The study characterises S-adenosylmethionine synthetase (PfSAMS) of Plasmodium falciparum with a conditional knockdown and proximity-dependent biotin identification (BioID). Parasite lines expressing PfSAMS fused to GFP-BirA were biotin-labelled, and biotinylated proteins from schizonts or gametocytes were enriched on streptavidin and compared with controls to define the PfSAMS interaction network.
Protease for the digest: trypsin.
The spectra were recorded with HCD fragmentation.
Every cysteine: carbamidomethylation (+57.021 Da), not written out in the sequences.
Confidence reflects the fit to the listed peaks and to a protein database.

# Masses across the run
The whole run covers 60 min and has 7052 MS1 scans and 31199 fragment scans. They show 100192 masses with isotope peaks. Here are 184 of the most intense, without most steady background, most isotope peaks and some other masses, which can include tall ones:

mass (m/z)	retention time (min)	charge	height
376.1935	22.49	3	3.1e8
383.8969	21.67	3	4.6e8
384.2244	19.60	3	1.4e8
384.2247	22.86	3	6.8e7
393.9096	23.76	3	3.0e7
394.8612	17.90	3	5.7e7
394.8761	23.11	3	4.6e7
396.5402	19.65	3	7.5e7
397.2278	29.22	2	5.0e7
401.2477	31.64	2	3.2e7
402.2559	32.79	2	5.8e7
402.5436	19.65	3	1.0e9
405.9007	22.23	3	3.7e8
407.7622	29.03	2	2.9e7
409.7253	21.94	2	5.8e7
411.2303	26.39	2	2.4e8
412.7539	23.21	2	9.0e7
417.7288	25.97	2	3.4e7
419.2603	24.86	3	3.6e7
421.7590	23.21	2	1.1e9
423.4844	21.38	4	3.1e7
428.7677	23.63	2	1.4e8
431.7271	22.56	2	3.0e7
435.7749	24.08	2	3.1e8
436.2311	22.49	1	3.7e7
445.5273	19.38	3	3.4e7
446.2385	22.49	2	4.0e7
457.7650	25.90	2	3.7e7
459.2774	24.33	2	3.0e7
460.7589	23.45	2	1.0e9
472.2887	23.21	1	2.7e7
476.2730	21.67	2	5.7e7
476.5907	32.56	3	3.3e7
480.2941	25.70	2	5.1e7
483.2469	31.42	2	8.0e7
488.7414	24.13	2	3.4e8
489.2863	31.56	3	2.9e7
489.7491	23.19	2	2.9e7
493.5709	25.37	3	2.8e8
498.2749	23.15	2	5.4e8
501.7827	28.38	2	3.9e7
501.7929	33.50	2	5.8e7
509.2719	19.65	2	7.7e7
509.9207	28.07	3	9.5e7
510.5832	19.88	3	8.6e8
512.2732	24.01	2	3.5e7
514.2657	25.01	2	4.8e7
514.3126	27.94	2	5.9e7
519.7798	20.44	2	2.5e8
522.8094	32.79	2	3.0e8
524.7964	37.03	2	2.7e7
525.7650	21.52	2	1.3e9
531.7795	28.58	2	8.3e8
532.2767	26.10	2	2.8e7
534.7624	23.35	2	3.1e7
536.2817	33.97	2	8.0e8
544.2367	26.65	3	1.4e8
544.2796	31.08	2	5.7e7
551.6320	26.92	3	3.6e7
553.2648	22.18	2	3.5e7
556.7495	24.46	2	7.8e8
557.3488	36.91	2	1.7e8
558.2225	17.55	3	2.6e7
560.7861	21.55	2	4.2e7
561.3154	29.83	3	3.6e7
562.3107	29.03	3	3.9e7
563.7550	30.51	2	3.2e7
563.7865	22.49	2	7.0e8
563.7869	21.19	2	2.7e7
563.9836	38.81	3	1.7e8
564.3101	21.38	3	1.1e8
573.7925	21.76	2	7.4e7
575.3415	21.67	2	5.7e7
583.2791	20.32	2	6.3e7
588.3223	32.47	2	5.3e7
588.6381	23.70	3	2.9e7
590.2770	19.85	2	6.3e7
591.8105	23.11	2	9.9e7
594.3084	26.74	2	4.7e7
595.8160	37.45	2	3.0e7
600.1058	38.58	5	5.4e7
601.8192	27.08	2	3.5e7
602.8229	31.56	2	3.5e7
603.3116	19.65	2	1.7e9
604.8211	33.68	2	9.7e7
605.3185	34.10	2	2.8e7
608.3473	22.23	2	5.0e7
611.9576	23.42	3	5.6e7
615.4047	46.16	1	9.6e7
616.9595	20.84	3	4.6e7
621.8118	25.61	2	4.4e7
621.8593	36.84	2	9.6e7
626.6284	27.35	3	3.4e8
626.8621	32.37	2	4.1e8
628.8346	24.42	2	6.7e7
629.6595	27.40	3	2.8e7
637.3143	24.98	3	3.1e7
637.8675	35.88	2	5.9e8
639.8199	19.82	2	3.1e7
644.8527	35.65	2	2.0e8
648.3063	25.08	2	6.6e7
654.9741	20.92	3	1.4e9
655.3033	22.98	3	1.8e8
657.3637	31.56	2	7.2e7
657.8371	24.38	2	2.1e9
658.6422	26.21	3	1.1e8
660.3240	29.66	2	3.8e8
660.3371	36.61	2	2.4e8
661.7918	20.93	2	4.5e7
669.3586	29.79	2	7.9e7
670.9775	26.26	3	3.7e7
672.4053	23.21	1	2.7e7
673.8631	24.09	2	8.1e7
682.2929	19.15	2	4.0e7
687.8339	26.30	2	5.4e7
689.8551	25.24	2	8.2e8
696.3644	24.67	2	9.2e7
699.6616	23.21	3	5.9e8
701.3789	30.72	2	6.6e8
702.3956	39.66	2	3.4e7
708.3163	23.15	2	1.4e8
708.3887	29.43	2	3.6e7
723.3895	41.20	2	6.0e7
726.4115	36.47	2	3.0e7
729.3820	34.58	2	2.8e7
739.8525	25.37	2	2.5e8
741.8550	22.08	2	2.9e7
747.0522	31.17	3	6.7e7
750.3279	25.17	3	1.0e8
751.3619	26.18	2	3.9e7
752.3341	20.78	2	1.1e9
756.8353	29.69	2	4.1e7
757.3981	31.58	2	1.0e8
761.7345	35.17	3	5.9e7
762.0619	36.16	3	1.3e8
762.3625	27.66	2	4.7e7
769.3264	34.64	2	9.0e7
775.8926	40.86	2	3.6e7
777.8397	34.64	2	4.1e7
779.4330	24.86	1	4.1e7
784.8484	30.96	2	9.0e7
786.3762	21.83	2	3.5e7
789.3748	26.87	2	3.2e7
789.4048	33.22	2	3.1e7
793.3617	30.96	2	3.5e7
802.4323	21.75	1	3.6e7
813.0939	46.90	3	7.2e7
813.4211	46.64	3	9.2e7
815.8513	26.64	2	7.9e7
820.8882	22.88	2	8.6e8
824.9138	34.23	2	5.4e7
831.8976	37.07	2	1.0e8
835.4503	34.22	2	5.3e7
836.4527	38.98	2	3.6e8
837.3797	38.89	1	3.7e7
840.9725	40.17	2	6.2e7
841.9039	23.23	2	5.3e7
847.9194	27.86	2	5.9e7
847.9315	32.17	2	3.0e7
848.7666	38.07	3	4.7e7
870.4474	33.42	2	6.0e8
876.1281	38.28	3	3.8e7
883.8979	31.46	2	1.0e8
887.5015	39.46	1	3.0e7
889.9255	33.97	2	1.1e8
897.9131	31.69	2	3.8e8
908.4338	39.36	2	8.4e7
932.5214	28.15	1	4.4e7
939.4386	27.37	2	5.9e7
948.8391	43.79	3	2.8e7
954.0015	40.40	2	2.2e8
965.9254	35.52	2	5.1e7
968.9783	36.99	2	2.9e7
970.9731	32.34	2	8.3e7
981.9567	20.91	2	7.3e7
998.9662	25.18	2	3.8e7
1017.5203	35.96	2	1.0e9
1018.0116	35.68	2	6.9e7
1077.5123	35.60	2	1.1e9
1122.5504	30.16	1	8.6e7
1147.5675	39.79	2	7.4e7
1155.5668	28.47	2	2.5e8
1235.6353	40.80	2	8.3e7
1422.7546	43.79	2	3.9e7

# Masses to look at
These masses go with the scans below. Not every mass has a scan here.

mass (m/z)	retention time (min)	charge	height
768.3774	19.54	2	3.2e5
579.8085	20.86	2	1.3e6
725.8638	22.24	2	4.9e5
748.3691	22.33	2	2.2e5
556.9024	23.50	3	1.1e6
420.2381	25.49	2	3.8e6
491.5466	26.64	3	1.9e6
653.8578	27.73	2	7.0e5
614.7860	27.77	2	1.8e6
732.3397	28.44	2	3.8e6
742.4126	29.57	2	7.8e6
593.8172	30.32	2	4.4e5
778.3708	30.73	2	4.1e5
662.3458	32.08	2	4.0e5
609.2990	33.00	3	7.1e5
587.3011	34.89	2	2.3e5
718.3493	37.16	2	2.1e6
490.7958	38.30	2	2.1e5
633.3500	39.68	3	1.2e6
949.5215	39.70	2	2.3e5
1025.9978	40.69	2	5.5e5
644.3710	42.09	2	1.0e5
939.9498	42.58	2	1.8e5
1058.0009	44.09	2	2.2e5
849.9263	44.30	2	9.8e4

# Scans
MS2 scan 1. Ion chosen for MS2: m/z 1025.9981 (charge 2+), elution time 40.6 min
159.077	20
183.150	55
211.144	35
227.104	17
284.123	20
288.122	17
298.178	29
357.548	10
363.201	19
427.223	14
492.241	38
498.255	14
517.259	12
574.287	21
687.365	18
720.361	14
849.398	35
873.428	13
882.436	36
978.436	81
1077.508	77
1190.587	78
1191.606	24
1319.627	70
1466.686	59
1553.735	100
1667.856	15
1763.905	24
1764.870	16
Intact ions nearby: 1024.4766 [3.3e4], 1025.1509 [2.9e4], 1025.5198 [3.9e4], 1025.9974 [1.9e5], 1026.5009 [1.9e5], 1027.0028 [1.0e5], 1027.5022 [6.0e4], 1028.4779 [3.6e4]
Peak assignments:
363.201	y3 +TSR
492.241	y4 +E
720.361	y6 +LD
849.398	y7 +E
978.436	y8 +E
1077.508	y9 +V
1190.587	y10 +L
1319.627	y11 +E
1466.686	y12 +F
1553.735	y13 +S
1763.905	y15 +PL
882.436	y15++
159.077	b2 +TG
288.122	b3 +E
498.255	b5 +PL
873.428	y15-H2O++
183.150	internal PL-CO
211.144	internal PL
227.104	internal EP
284.123	internal GEP
298.178	internal PLS
574.287	internal PLSFE
Candidates, best first:
* TGEPLSFELVEELDETSR, 0.99

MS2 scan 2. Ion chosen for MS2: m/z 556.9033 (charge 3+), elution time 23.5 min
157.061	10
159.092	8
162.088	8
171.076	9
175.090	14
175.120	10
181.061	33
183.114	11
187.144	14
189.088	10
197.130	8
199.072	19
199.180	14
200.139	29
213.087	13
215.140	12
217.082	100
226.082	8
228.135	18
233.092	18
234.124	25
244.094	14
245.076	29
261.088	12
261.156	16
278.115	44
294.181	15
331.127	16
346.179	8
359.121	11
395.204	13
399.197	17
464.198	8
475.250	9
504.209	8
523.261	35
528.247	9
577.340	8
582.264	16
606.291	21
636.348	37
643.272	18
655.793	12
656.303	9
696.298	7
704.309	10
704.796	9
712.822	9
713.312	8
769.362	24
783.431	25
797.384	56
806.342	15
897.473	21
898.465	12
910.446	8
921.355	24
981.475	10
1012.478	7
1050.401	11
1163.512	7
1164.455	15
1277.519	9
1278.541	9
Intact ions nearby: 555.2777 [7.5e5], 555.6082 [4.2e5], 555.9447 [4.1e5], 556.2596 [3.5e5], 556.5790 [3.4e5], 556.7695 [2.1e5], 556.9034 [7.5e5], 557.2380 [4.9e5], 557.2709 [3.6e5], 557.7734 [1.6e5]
Peak assignments:
294.181	y2 +FK
797.384	y6
399.197	y6++
1163.512	y9 +DNH
582.264	y9++
655.793	y10++ +F
712.822	y11++ +N
245.076	b2 +DE
359.121	b3 +N
704.309	y11-NH3++
217.082	a2
331.127	a3
504.209	internal PENY
Candidates, best first:
* DENFDNHPENYFK, 0.75

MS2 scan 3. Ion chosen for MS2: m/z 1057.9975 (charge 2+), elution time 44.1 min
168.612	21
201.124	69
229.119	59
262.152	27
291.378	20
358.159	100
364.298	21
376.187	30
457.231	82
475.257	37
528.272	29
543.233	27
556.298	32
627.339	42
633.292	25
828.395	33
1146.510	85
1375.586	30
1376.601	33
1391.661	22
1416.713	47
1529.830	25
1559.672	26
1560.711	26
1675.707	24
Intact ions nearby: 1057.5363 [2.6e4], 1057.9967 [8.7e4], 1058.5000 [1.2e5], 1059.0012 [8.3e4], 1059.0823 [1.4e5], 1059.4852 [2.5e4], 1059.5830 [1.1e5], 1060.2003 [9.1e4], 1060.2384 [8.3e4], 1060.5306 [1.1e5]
Peak assignments:
543.233	y4
1146.510	y9
1375.586	y11 +ND
1559.672	y13 +AI
229.119	b2 +DI
358.159	b3 +E
457.231	b4 +V
556.298	b5 +V
627.339	b6 +A
201.124	a2
1376.601	y11 13C
Candidates, best first:
* DIEVVAINDPFMDLNHLC, 0.90

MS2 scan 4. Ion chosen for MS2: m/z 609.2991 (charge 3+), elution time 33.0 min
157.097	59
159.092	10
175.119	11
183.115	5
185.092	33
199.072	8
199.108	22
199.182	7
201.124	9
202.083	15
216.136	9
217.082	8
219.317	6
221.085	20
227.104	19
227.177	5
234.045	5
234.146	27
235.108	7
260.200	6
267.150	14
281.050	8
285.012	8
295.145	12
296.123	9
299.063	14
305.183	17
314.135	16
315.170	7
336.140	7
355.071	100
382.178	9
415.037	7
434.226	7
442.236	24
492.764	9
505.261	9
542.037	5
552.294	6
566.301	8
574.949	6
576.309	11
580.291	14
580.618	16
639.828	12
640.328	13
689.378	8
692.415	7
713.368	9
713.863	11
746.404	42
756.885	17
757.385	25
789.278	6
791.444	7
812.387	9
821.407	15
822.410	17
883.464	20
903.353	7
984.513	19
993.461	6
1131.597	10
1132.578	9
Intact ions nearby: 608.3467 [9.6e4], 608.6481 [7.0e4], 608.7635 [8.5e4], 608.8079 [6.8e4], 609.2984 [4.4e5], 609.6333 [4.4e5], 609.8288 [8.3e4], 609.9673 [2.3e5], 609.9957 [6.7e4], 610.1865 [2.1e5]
Peak assignments:
234.146	y2 +SK
305.183	y3 +A
434.226	y4 +E
505.261	y5 +A
576.309	y6 +A
689.378	y7 +L
746.404	y8 +G
883.464	y9 +H
442.236	y9++
984.513	y10 +T
492.764	y10++
1131.597	y11 +F
566.301	y11++
639.828	y12++ +F
713.368	y13++ +F
756.885	y14++ +S
821.407	y15++ +E
580.291	y16+++ +P
185.092	b2 +SP
314.135	b3 +E
216.136	y2-H2O
812.387	y15-H2O++
296.123	b3-H2O
157.097	a2
199.072	internal ES-H2O
199.108	internal PE-CO
217.082	internal ES
227.104	internal PE
235.108	internal SF
267.150	internal FF-CO
295.145	internal FF
382.178	internal SFF
640.328	y12++ 13C
757.385	y14++ 13C
Candidates, best first:
* SPESFFFTHGLAAEASK, 0.99

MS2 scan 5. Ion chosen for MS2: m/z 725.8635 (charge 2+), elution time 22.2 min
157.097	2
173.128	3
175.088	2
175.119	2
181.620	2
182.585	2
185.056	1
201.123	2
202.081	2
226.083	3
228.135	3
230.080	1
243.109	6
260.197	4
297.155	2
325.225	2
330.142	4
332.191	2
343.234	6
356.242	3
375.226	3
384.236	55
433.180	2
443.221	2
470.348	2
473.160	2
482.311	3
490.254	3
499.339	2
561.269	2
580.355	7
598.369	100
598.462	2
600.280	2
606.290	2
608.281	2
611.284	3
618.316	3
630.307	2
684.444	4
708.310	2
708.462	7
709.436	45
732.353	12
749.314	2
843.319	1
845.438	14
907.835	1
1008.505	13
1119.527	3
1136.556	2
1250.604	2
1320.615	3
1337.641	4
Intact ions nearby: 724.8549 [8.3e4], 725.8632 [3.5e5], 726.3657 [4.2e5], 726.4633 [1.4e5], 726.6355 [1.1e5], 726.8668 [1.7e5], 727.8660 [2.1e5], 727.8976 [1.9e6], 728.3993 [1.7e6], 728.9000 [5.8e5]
Peak assignments:
260.197	y2 +IK
375.226	y3 +D
490.254	y4 +D
618.316	y5 +Q
732.353	y6 +N
845.438	y7 +I
1008.505	y8 +Y
1136.556	y9 +Q
1250.604	y10 +N
1337.641	y11 +S
201.123	b2 +IS
443.221	b4 +NQ
606.290	b5 +Y
1119.527	y9-NH3
1320.615	y11-NH3
297.155	b3-H2O
173.128	a2
330.142	internal SNQ
Candidates, best first:
* ISNQYINQDDIK, 0.99

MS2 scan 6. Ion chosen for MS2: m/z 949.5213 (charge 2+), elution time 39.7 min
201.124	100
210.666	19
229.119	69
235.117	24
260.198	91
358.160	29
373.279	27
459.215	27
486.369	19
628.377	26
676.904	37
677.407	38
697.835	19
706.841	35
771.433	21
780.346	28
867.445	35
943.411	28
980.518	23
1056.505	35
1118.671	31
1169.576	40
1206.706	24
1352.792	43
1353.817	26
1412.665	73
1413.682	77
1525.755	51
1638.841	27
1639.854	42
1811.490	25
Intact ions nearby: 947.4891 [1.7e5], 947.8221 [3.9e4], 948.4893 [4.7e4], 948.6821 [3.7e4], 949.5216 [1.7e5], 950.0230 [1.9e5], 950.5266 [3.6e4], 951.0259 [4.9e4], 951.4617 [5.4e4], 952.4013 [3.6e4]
Peak assignments:
260.198	y2 +IK
373.279	y3 +L
486.369	y4 +I
1118.671	y9
628.377	y10++ +H
1352.792	y11 +P
676.904	y11++
229.119	b2 +DL
358.160	b3 +E
459.215	b4 +T
780.346	b7 +SPH
943.411	b8 +Y
1056.505	b9 +L
1169.576	b10 +L
1412.665	b12 +NE
706.841	b12++
1525.755	b13 +I
1638.841	b14 +L
697.835	b12-H2O++
867.445	b15-H2O++
201.124	a2
235.117	internal PH
677.407	y11++ 13C
1639.854	b14 13C
Candidates, best first:
* DLETSPHYLLNEILIK, 0.99

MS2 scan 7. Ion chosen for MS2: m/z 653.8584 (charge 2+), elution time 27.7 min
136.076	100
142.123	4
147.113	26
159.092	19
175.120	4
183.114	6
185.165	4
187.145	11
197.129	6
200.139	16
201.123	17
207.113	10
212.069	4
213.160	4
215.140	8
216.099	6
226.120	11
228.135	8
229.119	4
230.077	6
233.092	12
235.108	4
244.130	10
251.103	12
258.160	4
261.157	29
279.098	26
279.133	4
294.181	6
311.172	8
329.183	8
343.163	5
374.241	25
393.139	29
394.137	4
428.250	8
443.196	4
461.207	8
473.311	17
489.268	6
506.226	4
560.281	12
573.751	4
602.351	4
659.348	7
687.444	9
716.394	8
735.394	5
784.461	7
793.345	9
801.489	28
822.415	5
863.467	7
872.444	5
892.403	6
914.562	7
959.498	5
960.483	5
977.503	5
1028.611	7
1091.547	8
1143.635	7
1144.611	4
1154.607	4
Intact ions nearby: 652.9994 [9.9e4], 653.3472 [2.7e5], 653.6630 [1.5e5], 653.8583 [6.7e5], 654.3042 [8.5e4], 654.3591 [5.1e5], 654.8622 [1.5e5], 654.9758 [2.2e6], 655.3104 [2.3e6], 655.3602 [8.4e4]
Peak assignments:
147.113	y1 +K
261.157	y2 +N
374.241	y3 +L
473.311	y4 +V
687.444	y6 +TI
801.489	y7 +N
914.562	y8 +I
1028.611	y9 +N
1143.635	y10 +D
279.098	b2 +YD
393.139	b3 +N
506.226	b4 +I
244.130	y2-NH3
784.461	y7-NH3
251.103	a2
185.165	internal IV-CO
187.145	internal TI-CO
197.129	internal TI-H2O
200.139	internal NI-CO
213.160	internal IV
215.140	internal TI
216.099	internal NT
228.135	internal NI
230.077	internal DN
311.172	internal INT-H2O
329.183	internal INT
343.163	internal DNI
428.250	internal NTIV
136.076	imm(Y)
Candidates, best first:
* YDNINTIVLNK, 0.99

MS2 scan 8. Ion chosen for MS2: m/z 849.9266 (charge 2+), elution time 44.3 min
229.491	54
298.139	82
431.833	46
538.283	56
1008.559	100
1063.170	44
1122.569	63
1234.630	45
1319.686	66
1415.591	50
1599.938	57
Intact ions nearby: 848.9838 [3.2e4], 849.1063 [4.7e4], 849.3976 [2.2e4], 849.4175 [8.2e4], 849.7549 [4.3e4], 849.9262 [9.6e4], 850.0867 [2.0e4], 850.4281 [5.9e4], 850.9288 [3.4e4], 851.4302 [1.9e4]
Peak assignments:
538.283	y4
1008.559	y8
1122.569	y9 +N
298.139	b3-H2O
Candidates, best first:
* DSLFNNPLM[Oxidation]ILYDK, 0.60

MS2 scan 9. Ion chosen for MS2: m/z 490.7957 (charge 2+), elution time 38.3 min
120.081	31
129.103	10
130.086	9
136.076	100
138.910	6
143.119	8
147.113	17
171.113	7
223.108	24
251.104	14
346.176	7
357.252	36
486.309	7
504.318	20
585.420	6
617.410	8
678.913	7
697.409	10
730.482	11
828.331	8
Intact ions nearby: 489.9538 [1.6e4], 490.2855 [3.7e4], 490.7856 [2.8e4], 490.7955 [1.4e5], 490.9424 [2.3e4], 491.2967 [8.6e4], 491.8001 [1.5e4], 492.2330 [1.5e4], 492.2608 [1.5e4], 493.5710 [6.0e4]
Peak assignments:
147.113	y1 +K
357.252	y3 +PL
504.318	y4 +F
617.410	y5 +L
730.482	y6 +L
251.104	b2 +YS
129.103	y1-H2O
130.086	y1-NH3
486.309	y4-H2O
346.176	b3-H2O
223.108	a2
120.081	imm(F)
136.076	imm(Y)
Candidates, best first:
* YSLLFPLK, 0.99

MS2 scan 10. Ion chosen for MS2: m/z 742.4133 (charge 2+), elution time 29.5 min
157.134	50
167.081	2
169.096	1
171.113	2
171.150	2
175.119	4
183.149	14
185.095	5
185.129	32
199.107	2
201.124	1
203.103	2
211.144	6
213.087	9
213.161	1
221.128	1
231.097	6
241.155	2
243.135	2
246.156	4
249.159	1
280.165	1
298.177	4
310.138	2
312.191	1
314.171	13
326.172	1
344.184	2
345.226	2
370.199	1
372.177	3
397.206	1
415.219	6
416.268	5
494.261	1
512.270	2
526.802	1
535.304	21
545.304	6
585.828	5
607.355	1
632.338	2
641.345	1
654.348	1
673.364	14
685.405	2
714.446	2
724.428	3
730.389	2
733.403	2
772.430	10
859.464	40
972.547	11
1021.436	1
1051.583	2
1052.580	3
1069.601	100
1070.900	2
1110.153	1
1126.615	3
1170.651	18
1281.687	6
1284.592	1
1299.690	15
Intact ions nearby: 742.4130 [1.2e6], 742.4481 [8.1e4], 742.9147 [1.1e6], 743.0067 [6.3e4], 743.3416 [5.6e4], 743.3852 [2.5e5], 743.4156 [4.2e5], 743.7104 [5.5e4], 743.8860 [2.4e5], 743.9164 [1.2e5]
Peak assignments:
175.119	y1 +R
246.156	y2 +A
345.226	y3 +V
545.304	y5 +EA
673.364	y6 +Q
772.430	y7 +V
859.464	y8 +S
972.547	y9 +I
1069.601	y10 +P
535.304	y10++
1170.651	y11 +T
585.828	y11++
1299.690	y12 +E
185.129	b2 +AI
314.171	b3 +E
415.219	b4 +T
512.270	b5 +P
1051.583	y10-H2O
1052.580	y10-NH3
1281.687	y12-H2O
641.345	y12-H2O++
397.206	b4-H2O
494.261	b5-H2O
157.134	a2
733.403	precursor-H2O++
171.113	internal AV
183.149	internal PI-CO
199.107	internal TP
201.124	internal IS
203.103	internal ET-CO
211.144	internal PI
213.087	internal ET-H2O
231.097	internal ET
243.135	internal IE
280.165	internal PIS-H2O
298.177	internal PIS
312.191	internal TPI
326.172	internal IET-H2O
344.184	internal IET
654.348	internal PISVQE
Candidates, best first:
* AIETPISVQEAVAR, 0.99

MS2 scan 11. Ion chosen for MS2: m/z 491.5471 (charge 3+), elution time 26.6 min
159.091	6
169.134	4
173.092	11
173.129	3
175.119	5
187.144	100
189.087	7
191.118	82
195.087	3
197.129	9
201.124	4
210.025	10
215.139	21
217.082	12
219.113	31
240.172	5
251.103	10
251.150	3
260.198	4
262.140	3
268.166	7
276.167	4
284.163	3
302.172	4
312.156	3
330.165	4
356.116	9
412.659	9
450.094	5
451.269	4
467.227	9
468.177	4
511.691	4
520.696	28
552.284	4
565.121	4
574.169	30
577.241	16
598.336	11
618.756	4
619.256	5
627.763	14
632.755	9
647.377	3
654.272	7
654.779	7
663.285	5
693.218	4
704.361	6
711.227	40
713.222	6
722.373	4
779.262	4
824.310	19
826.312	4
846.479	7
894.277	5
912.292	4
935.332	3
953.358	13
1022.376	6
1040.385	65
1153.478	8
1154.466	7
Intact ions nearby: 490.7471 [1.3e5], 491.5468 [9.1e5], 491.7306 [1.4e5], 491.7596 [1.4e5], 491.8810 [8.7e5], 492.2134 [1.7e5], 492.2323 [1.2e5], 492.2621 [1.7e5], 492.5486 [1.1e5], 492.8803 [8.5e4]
Peak assignments: no assignments
Candidates, best first: unassigned

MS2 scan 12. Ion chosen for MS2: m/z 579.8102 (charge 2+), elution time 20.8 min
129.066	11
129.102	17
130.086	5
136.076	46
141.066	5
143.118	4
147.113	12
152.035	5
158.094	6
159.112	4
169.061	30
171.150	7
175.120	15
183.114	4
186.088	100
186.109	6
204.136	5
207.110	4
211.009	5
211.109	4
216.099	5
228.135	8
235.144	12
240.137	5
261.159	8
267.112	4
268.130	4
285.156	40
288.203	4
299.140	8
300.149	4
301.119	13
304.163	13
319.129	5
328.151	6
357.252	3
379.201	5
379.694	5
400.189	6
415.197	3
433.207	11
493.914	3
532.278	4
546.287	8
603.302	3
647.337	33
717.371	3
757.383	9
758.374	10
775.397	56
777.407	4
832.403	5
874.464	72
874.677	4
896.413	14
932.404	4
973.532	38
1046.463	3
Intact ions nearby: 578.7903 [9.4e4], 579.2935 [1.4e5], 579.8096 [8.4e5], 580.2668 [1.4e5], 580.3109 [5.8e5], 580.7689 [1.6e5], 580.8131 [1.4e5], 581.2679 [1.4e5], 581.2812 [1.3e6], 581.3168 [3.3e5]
Peak assignments:
175.120	y1 +R
304.163	y2 +E
433.207	y3 +E
546.287	y4 +L
647.337	y5 +T
775.397	y6 +Q
874.464	y7 +V
973.532	y8 +V
186.088	b2 +GQ
285.156	b3 +V
415.197	y3-H2O
757.383	y6-H2O
758.374	y6-NH3
169.061	b2-NH3
268.130	b3-NH3
158.094	a2
228.135	internal QV
Candidates, best first:
* GQVVQTLEER, 0.99

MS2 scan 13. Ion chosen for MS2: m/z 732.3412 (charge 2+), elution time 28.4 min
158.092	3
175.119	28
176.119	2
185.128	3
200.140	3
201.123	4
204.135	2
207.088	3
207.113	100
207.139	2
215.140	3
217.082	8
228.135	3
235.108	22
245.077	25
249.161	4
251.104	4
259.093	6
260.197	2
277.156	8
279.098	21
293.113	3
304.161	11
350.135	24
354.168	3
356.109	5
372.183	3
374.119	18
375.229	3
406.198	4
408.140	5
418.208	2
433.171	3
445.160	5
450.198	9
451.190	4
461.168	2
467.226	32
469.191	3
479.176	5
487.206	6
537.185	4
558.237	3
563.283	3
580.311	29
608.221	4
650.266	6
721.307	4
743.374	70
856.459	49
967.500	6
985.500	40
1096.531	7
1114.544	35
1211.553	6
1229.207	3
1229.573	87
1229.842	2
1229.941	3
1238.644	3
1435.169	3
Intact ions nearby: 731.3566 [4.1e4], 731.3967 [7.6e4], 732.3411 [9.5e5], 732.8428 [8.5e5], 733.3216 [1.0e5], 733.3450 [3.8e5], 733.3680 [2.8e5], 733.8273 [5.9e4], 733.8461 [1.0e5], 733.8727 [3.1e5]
Peak assignments:
175.119	y1 +R
304.161	y2 +E
467.226	y3 +Y
580.311	y4 +I
743.374	y5 +Y
856.459	y6 +L
985.500	y7 +E
1114.544	y8 +E
1229.573	y9 +D
235.108	b2 +AY
350.135	b3 +D
479.176	b4 +E
608.221	b5 +E
721.307	b6 +L
158.092	y1-NH3
450.198	y3-NH3
563.283	y4-NH3
967.500	y7-H2O
1096.531	y8-H2O
1211.553	y9-H2O
461.168	b4-H2O
207.113	a2
217.082	internal DE-CO
245.077	internal DE
249.161	internal LY-CO
251.104	internal YD-CO
259.093	internal EE
277.156	internal LY
279.098	internal YD
293.113	internal YE
356.109	internal DEE-H2O
374.119	internal DEE
406.198	internal ELY
408.140	internal YDE
487.206	internal DEEL
537.185	internal YDEE
Candidates, best first:
* AYDEELYIYER, 0.99

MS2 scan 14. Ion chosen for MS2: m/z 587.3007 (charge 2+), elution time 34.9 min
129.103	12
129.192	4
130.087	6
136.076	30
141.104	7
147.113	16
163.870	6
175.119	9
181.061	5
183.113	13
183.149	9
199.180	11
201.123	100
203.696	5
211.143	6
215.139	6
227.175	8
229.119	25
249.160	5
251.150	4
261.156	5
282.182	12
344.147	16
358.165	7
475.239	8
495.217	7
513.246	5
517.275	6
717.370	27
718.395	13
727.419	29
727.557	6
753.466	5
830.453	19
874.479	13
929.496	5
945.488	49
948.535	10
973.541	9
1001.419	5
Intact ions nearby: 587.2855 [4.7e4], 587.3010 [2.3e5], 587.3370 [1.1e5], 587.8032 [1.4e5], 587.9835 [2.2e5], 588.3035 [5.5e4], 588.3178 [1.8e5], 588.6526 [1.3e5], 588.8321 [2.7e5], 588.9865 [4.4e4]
Peak assignments:
175.119	y1 +R
475.239	y3 +NW
717.370	y5 +EI
830.453	y6 +L
945.488	y7 +D
229.119	b2 +DI
344.147	b3 +D
201.123	a2
358.165	internal DLE
Candidates, best first:
* DIDLEINWR, 0.98

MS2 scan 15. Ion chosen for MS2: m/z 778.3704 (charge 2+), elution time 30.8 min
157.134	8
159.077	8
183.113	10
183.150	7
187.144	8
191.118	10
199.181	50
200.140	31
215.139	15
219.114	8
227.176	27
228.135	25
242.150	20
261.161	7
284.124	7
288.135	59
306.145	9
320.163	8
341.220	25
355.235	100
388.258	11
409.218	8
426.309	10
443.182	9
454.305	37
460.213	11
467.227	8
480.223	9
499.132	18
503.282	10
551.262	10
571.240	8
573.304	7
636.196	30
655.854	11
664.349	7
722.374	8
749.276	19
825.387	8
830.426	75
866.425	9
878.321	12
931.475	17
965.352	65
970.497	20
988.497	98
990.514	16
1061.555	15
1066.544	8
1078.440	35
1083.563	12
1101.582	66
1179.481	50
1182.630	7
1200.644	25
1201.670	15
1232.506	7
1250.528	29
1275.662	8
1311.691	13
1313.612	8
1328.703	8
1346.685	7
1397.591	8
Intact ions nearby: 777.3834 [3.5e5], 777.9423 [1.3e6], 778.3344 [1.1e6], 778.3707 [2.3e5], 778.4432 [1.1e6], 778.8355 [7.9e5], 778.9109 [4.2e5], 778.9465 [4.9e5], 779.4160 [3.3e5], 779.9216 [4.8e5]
Peak assignments:
866.425	y7
1066.544	y9 +SL
1313.612	y11 +SC
215.139	a2
Candidates, best first:
* ELSCSLETNLDFK, 0.45
Another precursor seems to contribute: IIQVLGTPTEDQLK/2 at m/z 777.94, with b2 227.176, b3 355.235, y3 388.258, b4 454.305, y4 503.282, y7 830.426, y8 931.475, y9 988.497, y10 1101.582, y11 1200.644, y12 1328.703

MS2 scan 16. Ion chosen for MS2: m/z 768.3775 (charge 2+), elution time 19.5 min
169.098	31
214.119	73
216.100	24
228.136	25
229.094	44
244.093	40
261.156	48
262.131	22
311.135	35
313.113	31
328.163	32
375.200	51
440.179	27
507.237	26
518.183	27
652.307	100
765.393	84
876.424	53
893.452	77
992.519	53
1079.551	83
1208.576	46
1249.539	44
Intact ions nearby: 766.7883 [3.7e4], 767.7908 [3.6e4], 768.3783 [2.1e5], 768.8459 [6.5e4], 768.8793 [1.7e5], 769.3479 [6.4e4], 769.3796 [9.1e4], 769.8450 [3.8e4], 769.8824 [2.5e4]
Peak assignments:
261.156	y2 +NK
375.200	y3 +N
652.307	y5 +NY
765.393	y6 +I
893.452	y7 +Q
992.519	y8 +V
1079.551	y9 +S
214.119	b2 +VN
328.163	b3 +N
876.424	y7-NH3
311.135	b3-NH3
440.179	b4-NH3
216.100	internal NE-CO
228.136	internal VQ
229.094	internal NN
244.093	internal NE
Candidates, best first:
* VNNESVQINYNNK, 0.99

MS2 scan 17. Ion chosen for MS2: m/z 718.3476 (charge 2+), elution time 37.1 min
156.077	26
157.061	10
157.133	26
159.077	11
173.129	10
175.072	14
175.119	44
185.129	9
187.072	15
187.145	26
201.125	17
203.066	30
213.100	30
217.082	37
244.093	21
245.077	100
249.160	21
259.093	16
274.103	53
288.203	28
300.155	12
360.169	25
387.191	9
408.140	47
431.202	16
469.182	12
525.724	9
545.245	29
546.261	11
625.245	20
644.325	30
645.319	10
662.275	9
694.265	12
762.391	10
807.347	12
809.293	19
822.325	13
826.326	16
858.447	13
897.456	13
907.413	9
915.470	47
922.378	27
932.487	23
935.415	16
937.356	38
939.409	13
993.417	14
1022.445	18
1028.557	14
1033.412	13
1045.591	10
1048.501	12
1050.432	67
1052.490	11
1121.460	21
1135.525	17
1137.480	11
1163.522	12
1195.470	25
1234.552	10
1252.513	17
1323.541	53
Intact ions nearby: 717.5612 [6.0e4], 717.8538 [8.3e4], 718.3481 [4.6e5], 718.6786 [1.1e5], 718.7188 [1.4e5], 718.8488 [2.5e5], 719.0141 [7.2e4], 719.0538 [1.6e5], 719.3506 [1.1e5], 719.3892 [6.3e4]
Peak assignments:
156.077	y1 +H
213.100	y2 +G
360.169	y3 +F
431.202	y4 +A
545.245	y5 +N
644.325	y6 +V
858.447	y8 +TI
915.470	y9 +G
1028.557	y10 +L
245.077	b2 +DE
408.140	b3 +Y
897.456	y9-H2O
217.082	a2
Candidates, best first:
* DEYLGTIVNAFGH, 0.99

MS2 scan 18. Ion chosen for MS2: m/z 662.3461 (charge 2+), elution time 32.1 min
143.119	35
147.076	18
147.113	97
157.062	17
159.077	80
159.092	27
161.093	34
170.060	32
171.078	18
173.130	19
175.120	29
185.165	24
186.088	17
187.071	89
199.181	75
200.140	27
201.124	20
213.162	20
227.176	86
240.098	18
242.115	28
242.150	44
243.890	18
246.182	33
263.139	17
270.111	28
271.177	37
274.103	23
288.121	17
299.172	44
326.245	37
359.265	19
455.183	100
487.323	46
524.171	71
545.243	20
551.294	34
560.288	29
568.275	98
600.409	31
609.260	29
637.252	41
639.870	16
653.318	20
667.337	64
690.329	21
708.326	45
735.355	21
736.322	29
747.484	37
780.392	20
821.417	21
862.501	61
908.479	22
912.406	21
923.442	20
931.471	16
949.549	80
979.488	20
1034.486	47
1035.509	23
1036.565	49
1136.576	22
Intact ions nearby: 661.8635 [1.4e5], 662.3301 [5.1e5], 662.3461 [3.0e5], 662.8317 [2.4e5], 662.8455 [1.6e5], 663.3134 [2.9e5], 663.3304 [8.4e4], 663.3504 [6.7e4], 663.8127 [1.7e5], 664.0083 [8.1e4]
Peak assignments:
147.113	y1 +K
246.182	y2 +V
359.265	y3 +I
487.323	y4 +Q
600.409	y5 +I
747.484	y6 +F
862.501	y7 +N[Deamidated]
949.549	y8 +S
1036.565	y9 +S
187.071	b2 +DA
288.121	b3 +T
270.111	b3-H2O
159.077	a2
Candidates, best first:
* DATSSN[Deamidated]FIQIVK, 0.99

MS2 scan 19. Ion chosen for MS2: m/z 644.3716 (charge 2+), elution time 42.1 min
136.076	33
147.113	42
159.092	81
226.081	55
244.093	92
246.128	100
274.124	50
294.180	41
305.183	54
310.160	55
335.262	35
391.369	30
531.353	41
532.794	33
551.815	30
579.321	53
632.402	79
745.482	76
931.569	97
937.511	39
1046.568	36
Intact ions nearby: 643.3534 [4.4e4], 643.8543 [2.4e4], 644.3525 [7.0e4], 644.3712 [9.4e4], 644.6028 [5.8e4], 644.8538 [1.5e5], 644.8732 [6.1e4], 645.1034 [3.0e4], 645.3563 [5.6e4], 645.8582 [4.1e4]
Peak assignments:
147.113	y1 +K
305.183	y3 +SA
531.353	y5 +LI
632.402	y6 +T
745.482	y7 +L
931.569	y8 +W
244.093	b2 +EN
226.081	b2-H2O
159.092	imm(W)
Candidates, best first:
* ENIWLTLISAK, 0.99

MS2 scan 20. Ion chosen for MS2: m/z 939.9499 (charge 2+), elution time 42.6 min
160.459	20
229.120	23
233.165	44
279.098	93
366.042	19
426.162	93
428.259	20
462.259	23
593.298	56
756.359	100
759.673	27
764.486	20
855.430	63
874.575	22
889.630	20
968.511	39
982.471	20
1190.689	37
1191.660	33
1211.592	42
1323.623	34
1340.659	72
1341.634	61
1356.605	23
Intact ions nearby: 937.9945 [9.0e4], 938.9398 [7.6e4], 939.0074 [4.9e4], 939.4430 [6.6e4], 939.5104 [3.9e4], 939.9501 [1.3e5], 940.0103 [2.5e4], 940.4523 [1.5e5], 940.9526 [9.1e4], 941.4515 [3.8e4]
Peak assignments:
462.259	y4
593.298	y5 +M
756.359	y6 +Y
855.430	y7 +V
968.511	y8 +L
1211.592	y10 +NE
1340.659	y11 +E
279.098	b2 +YD
426.162	b3 +F
1323.623	y11-NH3
229.120	internal DL
Candidates, best first:
* YDFIENELVYMSDLK, 0.99

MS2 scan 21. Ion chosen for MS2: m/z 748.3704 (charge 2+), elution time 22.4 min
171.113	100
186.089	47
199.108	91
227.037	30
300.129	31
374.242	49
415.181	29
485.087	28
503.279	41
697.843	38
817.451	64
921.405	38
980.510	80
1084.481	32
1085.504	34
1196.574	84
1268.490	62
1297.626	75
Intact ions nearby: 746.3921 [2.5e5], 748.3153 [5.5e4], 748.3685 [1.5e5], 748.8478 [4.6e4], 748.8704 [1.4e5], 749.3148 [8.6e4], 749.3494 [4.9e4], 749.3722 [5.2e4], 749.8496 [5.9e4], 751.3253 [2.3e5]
Peak assignments:
374.242	y3 +NIK
503.279	y4 +E
817.451	y7 +TNV
980.510	y8 +Y
1196.574	y10 +SE
1297.626	y11 +T
697.843	y12++ +P
199.108	b2 +TP
171.113	a2
415.181	internal PTSE
Candidates, best first:
* TPTSEYTNVENIK, 0.99

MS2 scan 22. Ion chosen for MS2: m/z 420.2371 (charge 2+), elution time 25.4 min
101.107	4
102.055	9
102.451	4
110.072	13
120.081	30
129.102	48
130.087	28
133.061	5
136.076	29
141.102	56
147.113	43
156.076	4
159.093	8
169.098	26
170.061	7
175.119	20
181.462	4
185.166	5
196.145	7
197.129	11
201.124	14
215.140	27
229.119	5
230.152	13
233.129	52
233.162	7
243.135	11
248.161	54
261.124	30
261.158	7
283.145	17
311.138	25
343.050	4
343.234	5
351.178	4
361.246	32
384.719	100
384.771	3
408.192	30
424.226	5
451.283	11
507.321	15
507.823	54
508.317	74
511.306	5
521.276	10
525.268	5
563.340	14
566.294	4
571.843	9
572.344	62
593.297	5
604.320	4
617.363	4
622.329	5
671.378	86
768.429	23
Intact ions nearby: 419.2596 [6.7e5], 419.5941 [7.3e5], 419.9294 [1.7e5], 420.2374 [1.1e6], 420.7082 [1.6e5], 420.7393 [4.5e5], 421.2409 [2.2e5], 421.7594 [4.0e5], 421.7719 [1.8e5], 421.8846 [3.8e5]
Peak assignments:
147.113	y1 +K
248.161	y2 +T
361.246	y3 +L
508.317	y4 +F
671.378	y5 +Y
768.429	y6 +P
384.719	y6++
169.098	b2 +AP
129.102	y1-H2O
130.087	y1-NH3
230.152	y2-H2O
343.234	y3-H2O
141.102	a2
197.129	internal LT-H2O
215.140	internal LT
233.129	internal PY-CO
261.124	internal PY
283.145	internal YF-CO
311.138	internal YF
408.192	internal PYF
424.226	internal YFL
521.276	internal PYFL
525.268	internal YFLT
622.329	internal PYFLT
101.107	imm(K)
120.081	imm(F)
136.076	imm(Y)
Candidates, best first:
* APYFLTK, 0.80
* APYFITK, 0.15

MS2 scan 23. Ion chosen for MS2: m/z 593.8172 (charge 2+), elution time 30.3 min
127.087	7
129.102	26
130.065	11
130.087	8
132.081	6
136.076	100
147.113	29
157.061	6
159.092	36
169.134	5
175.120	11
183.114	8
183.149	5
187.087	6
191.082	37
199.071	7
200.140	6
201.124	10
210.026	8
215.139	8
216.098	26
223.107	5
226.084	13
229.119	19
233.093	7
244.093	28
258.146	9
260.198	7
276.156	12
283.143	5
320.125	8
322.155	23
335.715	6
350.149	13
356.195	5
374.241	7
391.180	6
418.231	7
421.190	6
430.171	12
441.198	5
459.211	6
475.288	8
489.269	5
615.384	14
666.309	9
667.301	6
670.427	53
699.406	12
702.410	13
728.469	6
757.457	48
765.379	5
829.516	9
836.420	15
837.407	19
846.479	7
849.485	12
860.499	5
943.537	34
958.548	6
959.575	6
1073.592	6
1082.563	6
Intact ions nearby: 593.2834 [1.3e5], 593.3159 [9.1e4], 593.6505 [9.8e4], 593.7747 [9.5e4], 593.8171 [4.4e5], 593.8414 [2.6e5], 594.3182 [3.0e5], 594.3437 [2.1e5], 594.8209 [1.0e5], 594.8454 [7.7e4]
Peak assignments:
175.120	y1 +R
670.427	y6
335.715	y6++
757.457	y7 +S
943.537	y8 +W
244.093	b2 +NE
430.171	b3 +W
226.084	b2-H2O
216.098	a2
159.092	imm(W)
Candidates, best first:
* NEWSPALTIR, 0.90
Another precursor seems to contribute: LDETILQNIK/2 at m/z 593.84, with y1 147.113, b2 229.119, y2 260.198, y3 374.241, b4 459.211, y5 615.384, y6 728.469, y7 829.516, y9 1073.592

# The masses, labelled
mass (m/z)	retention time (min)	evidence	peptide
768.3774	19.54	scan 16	VNNESVQINYNNK
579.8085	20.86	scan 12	GQVVQTLEER
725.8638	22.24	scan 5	ISNQYINQDDIK
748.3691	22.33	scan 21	TPTSEYTNVENIK
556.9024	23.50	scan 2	DENFDNHPENYFK (uncertain)
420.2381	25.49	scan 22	APYFLTK (I or L uncertain)
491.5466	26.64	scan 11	unassigned
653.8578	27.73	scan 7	YDNINTIVLNK
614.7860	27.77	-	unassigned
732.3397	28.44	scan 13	AYDEELYIYER
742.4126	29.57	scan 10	AIETPISVQEAVAR
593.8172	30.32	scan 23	NEWSPALTIR
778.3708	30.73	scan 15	ELSCSLETNLDFK (only a guess)
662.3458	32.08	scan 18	DATSSN[Deamidated]FIQIVK
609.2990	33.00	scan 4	SPESFFFTHGLAAEASK
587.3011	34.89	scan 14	DIDLEINWR
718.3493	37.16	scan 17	DEYLGTIVNAFGH
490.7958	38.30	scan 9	YSLLFPLK
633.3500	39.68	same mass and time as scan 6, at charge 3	DLETSPHYLLNEILIK
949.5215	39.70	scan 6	DLETSPHYLLNEILIK
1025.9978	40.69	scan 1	TGEPLSFELVEELDETSR
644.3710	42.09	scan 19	ENIWLTLISAK
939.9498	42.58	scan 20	YDFIENELVYMSDLK
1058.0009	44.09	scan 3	DIEVVAINDPFMDLNHLC
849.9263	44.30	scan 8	DSLFNNPLM[Oxidation]ILYDK (uncertain)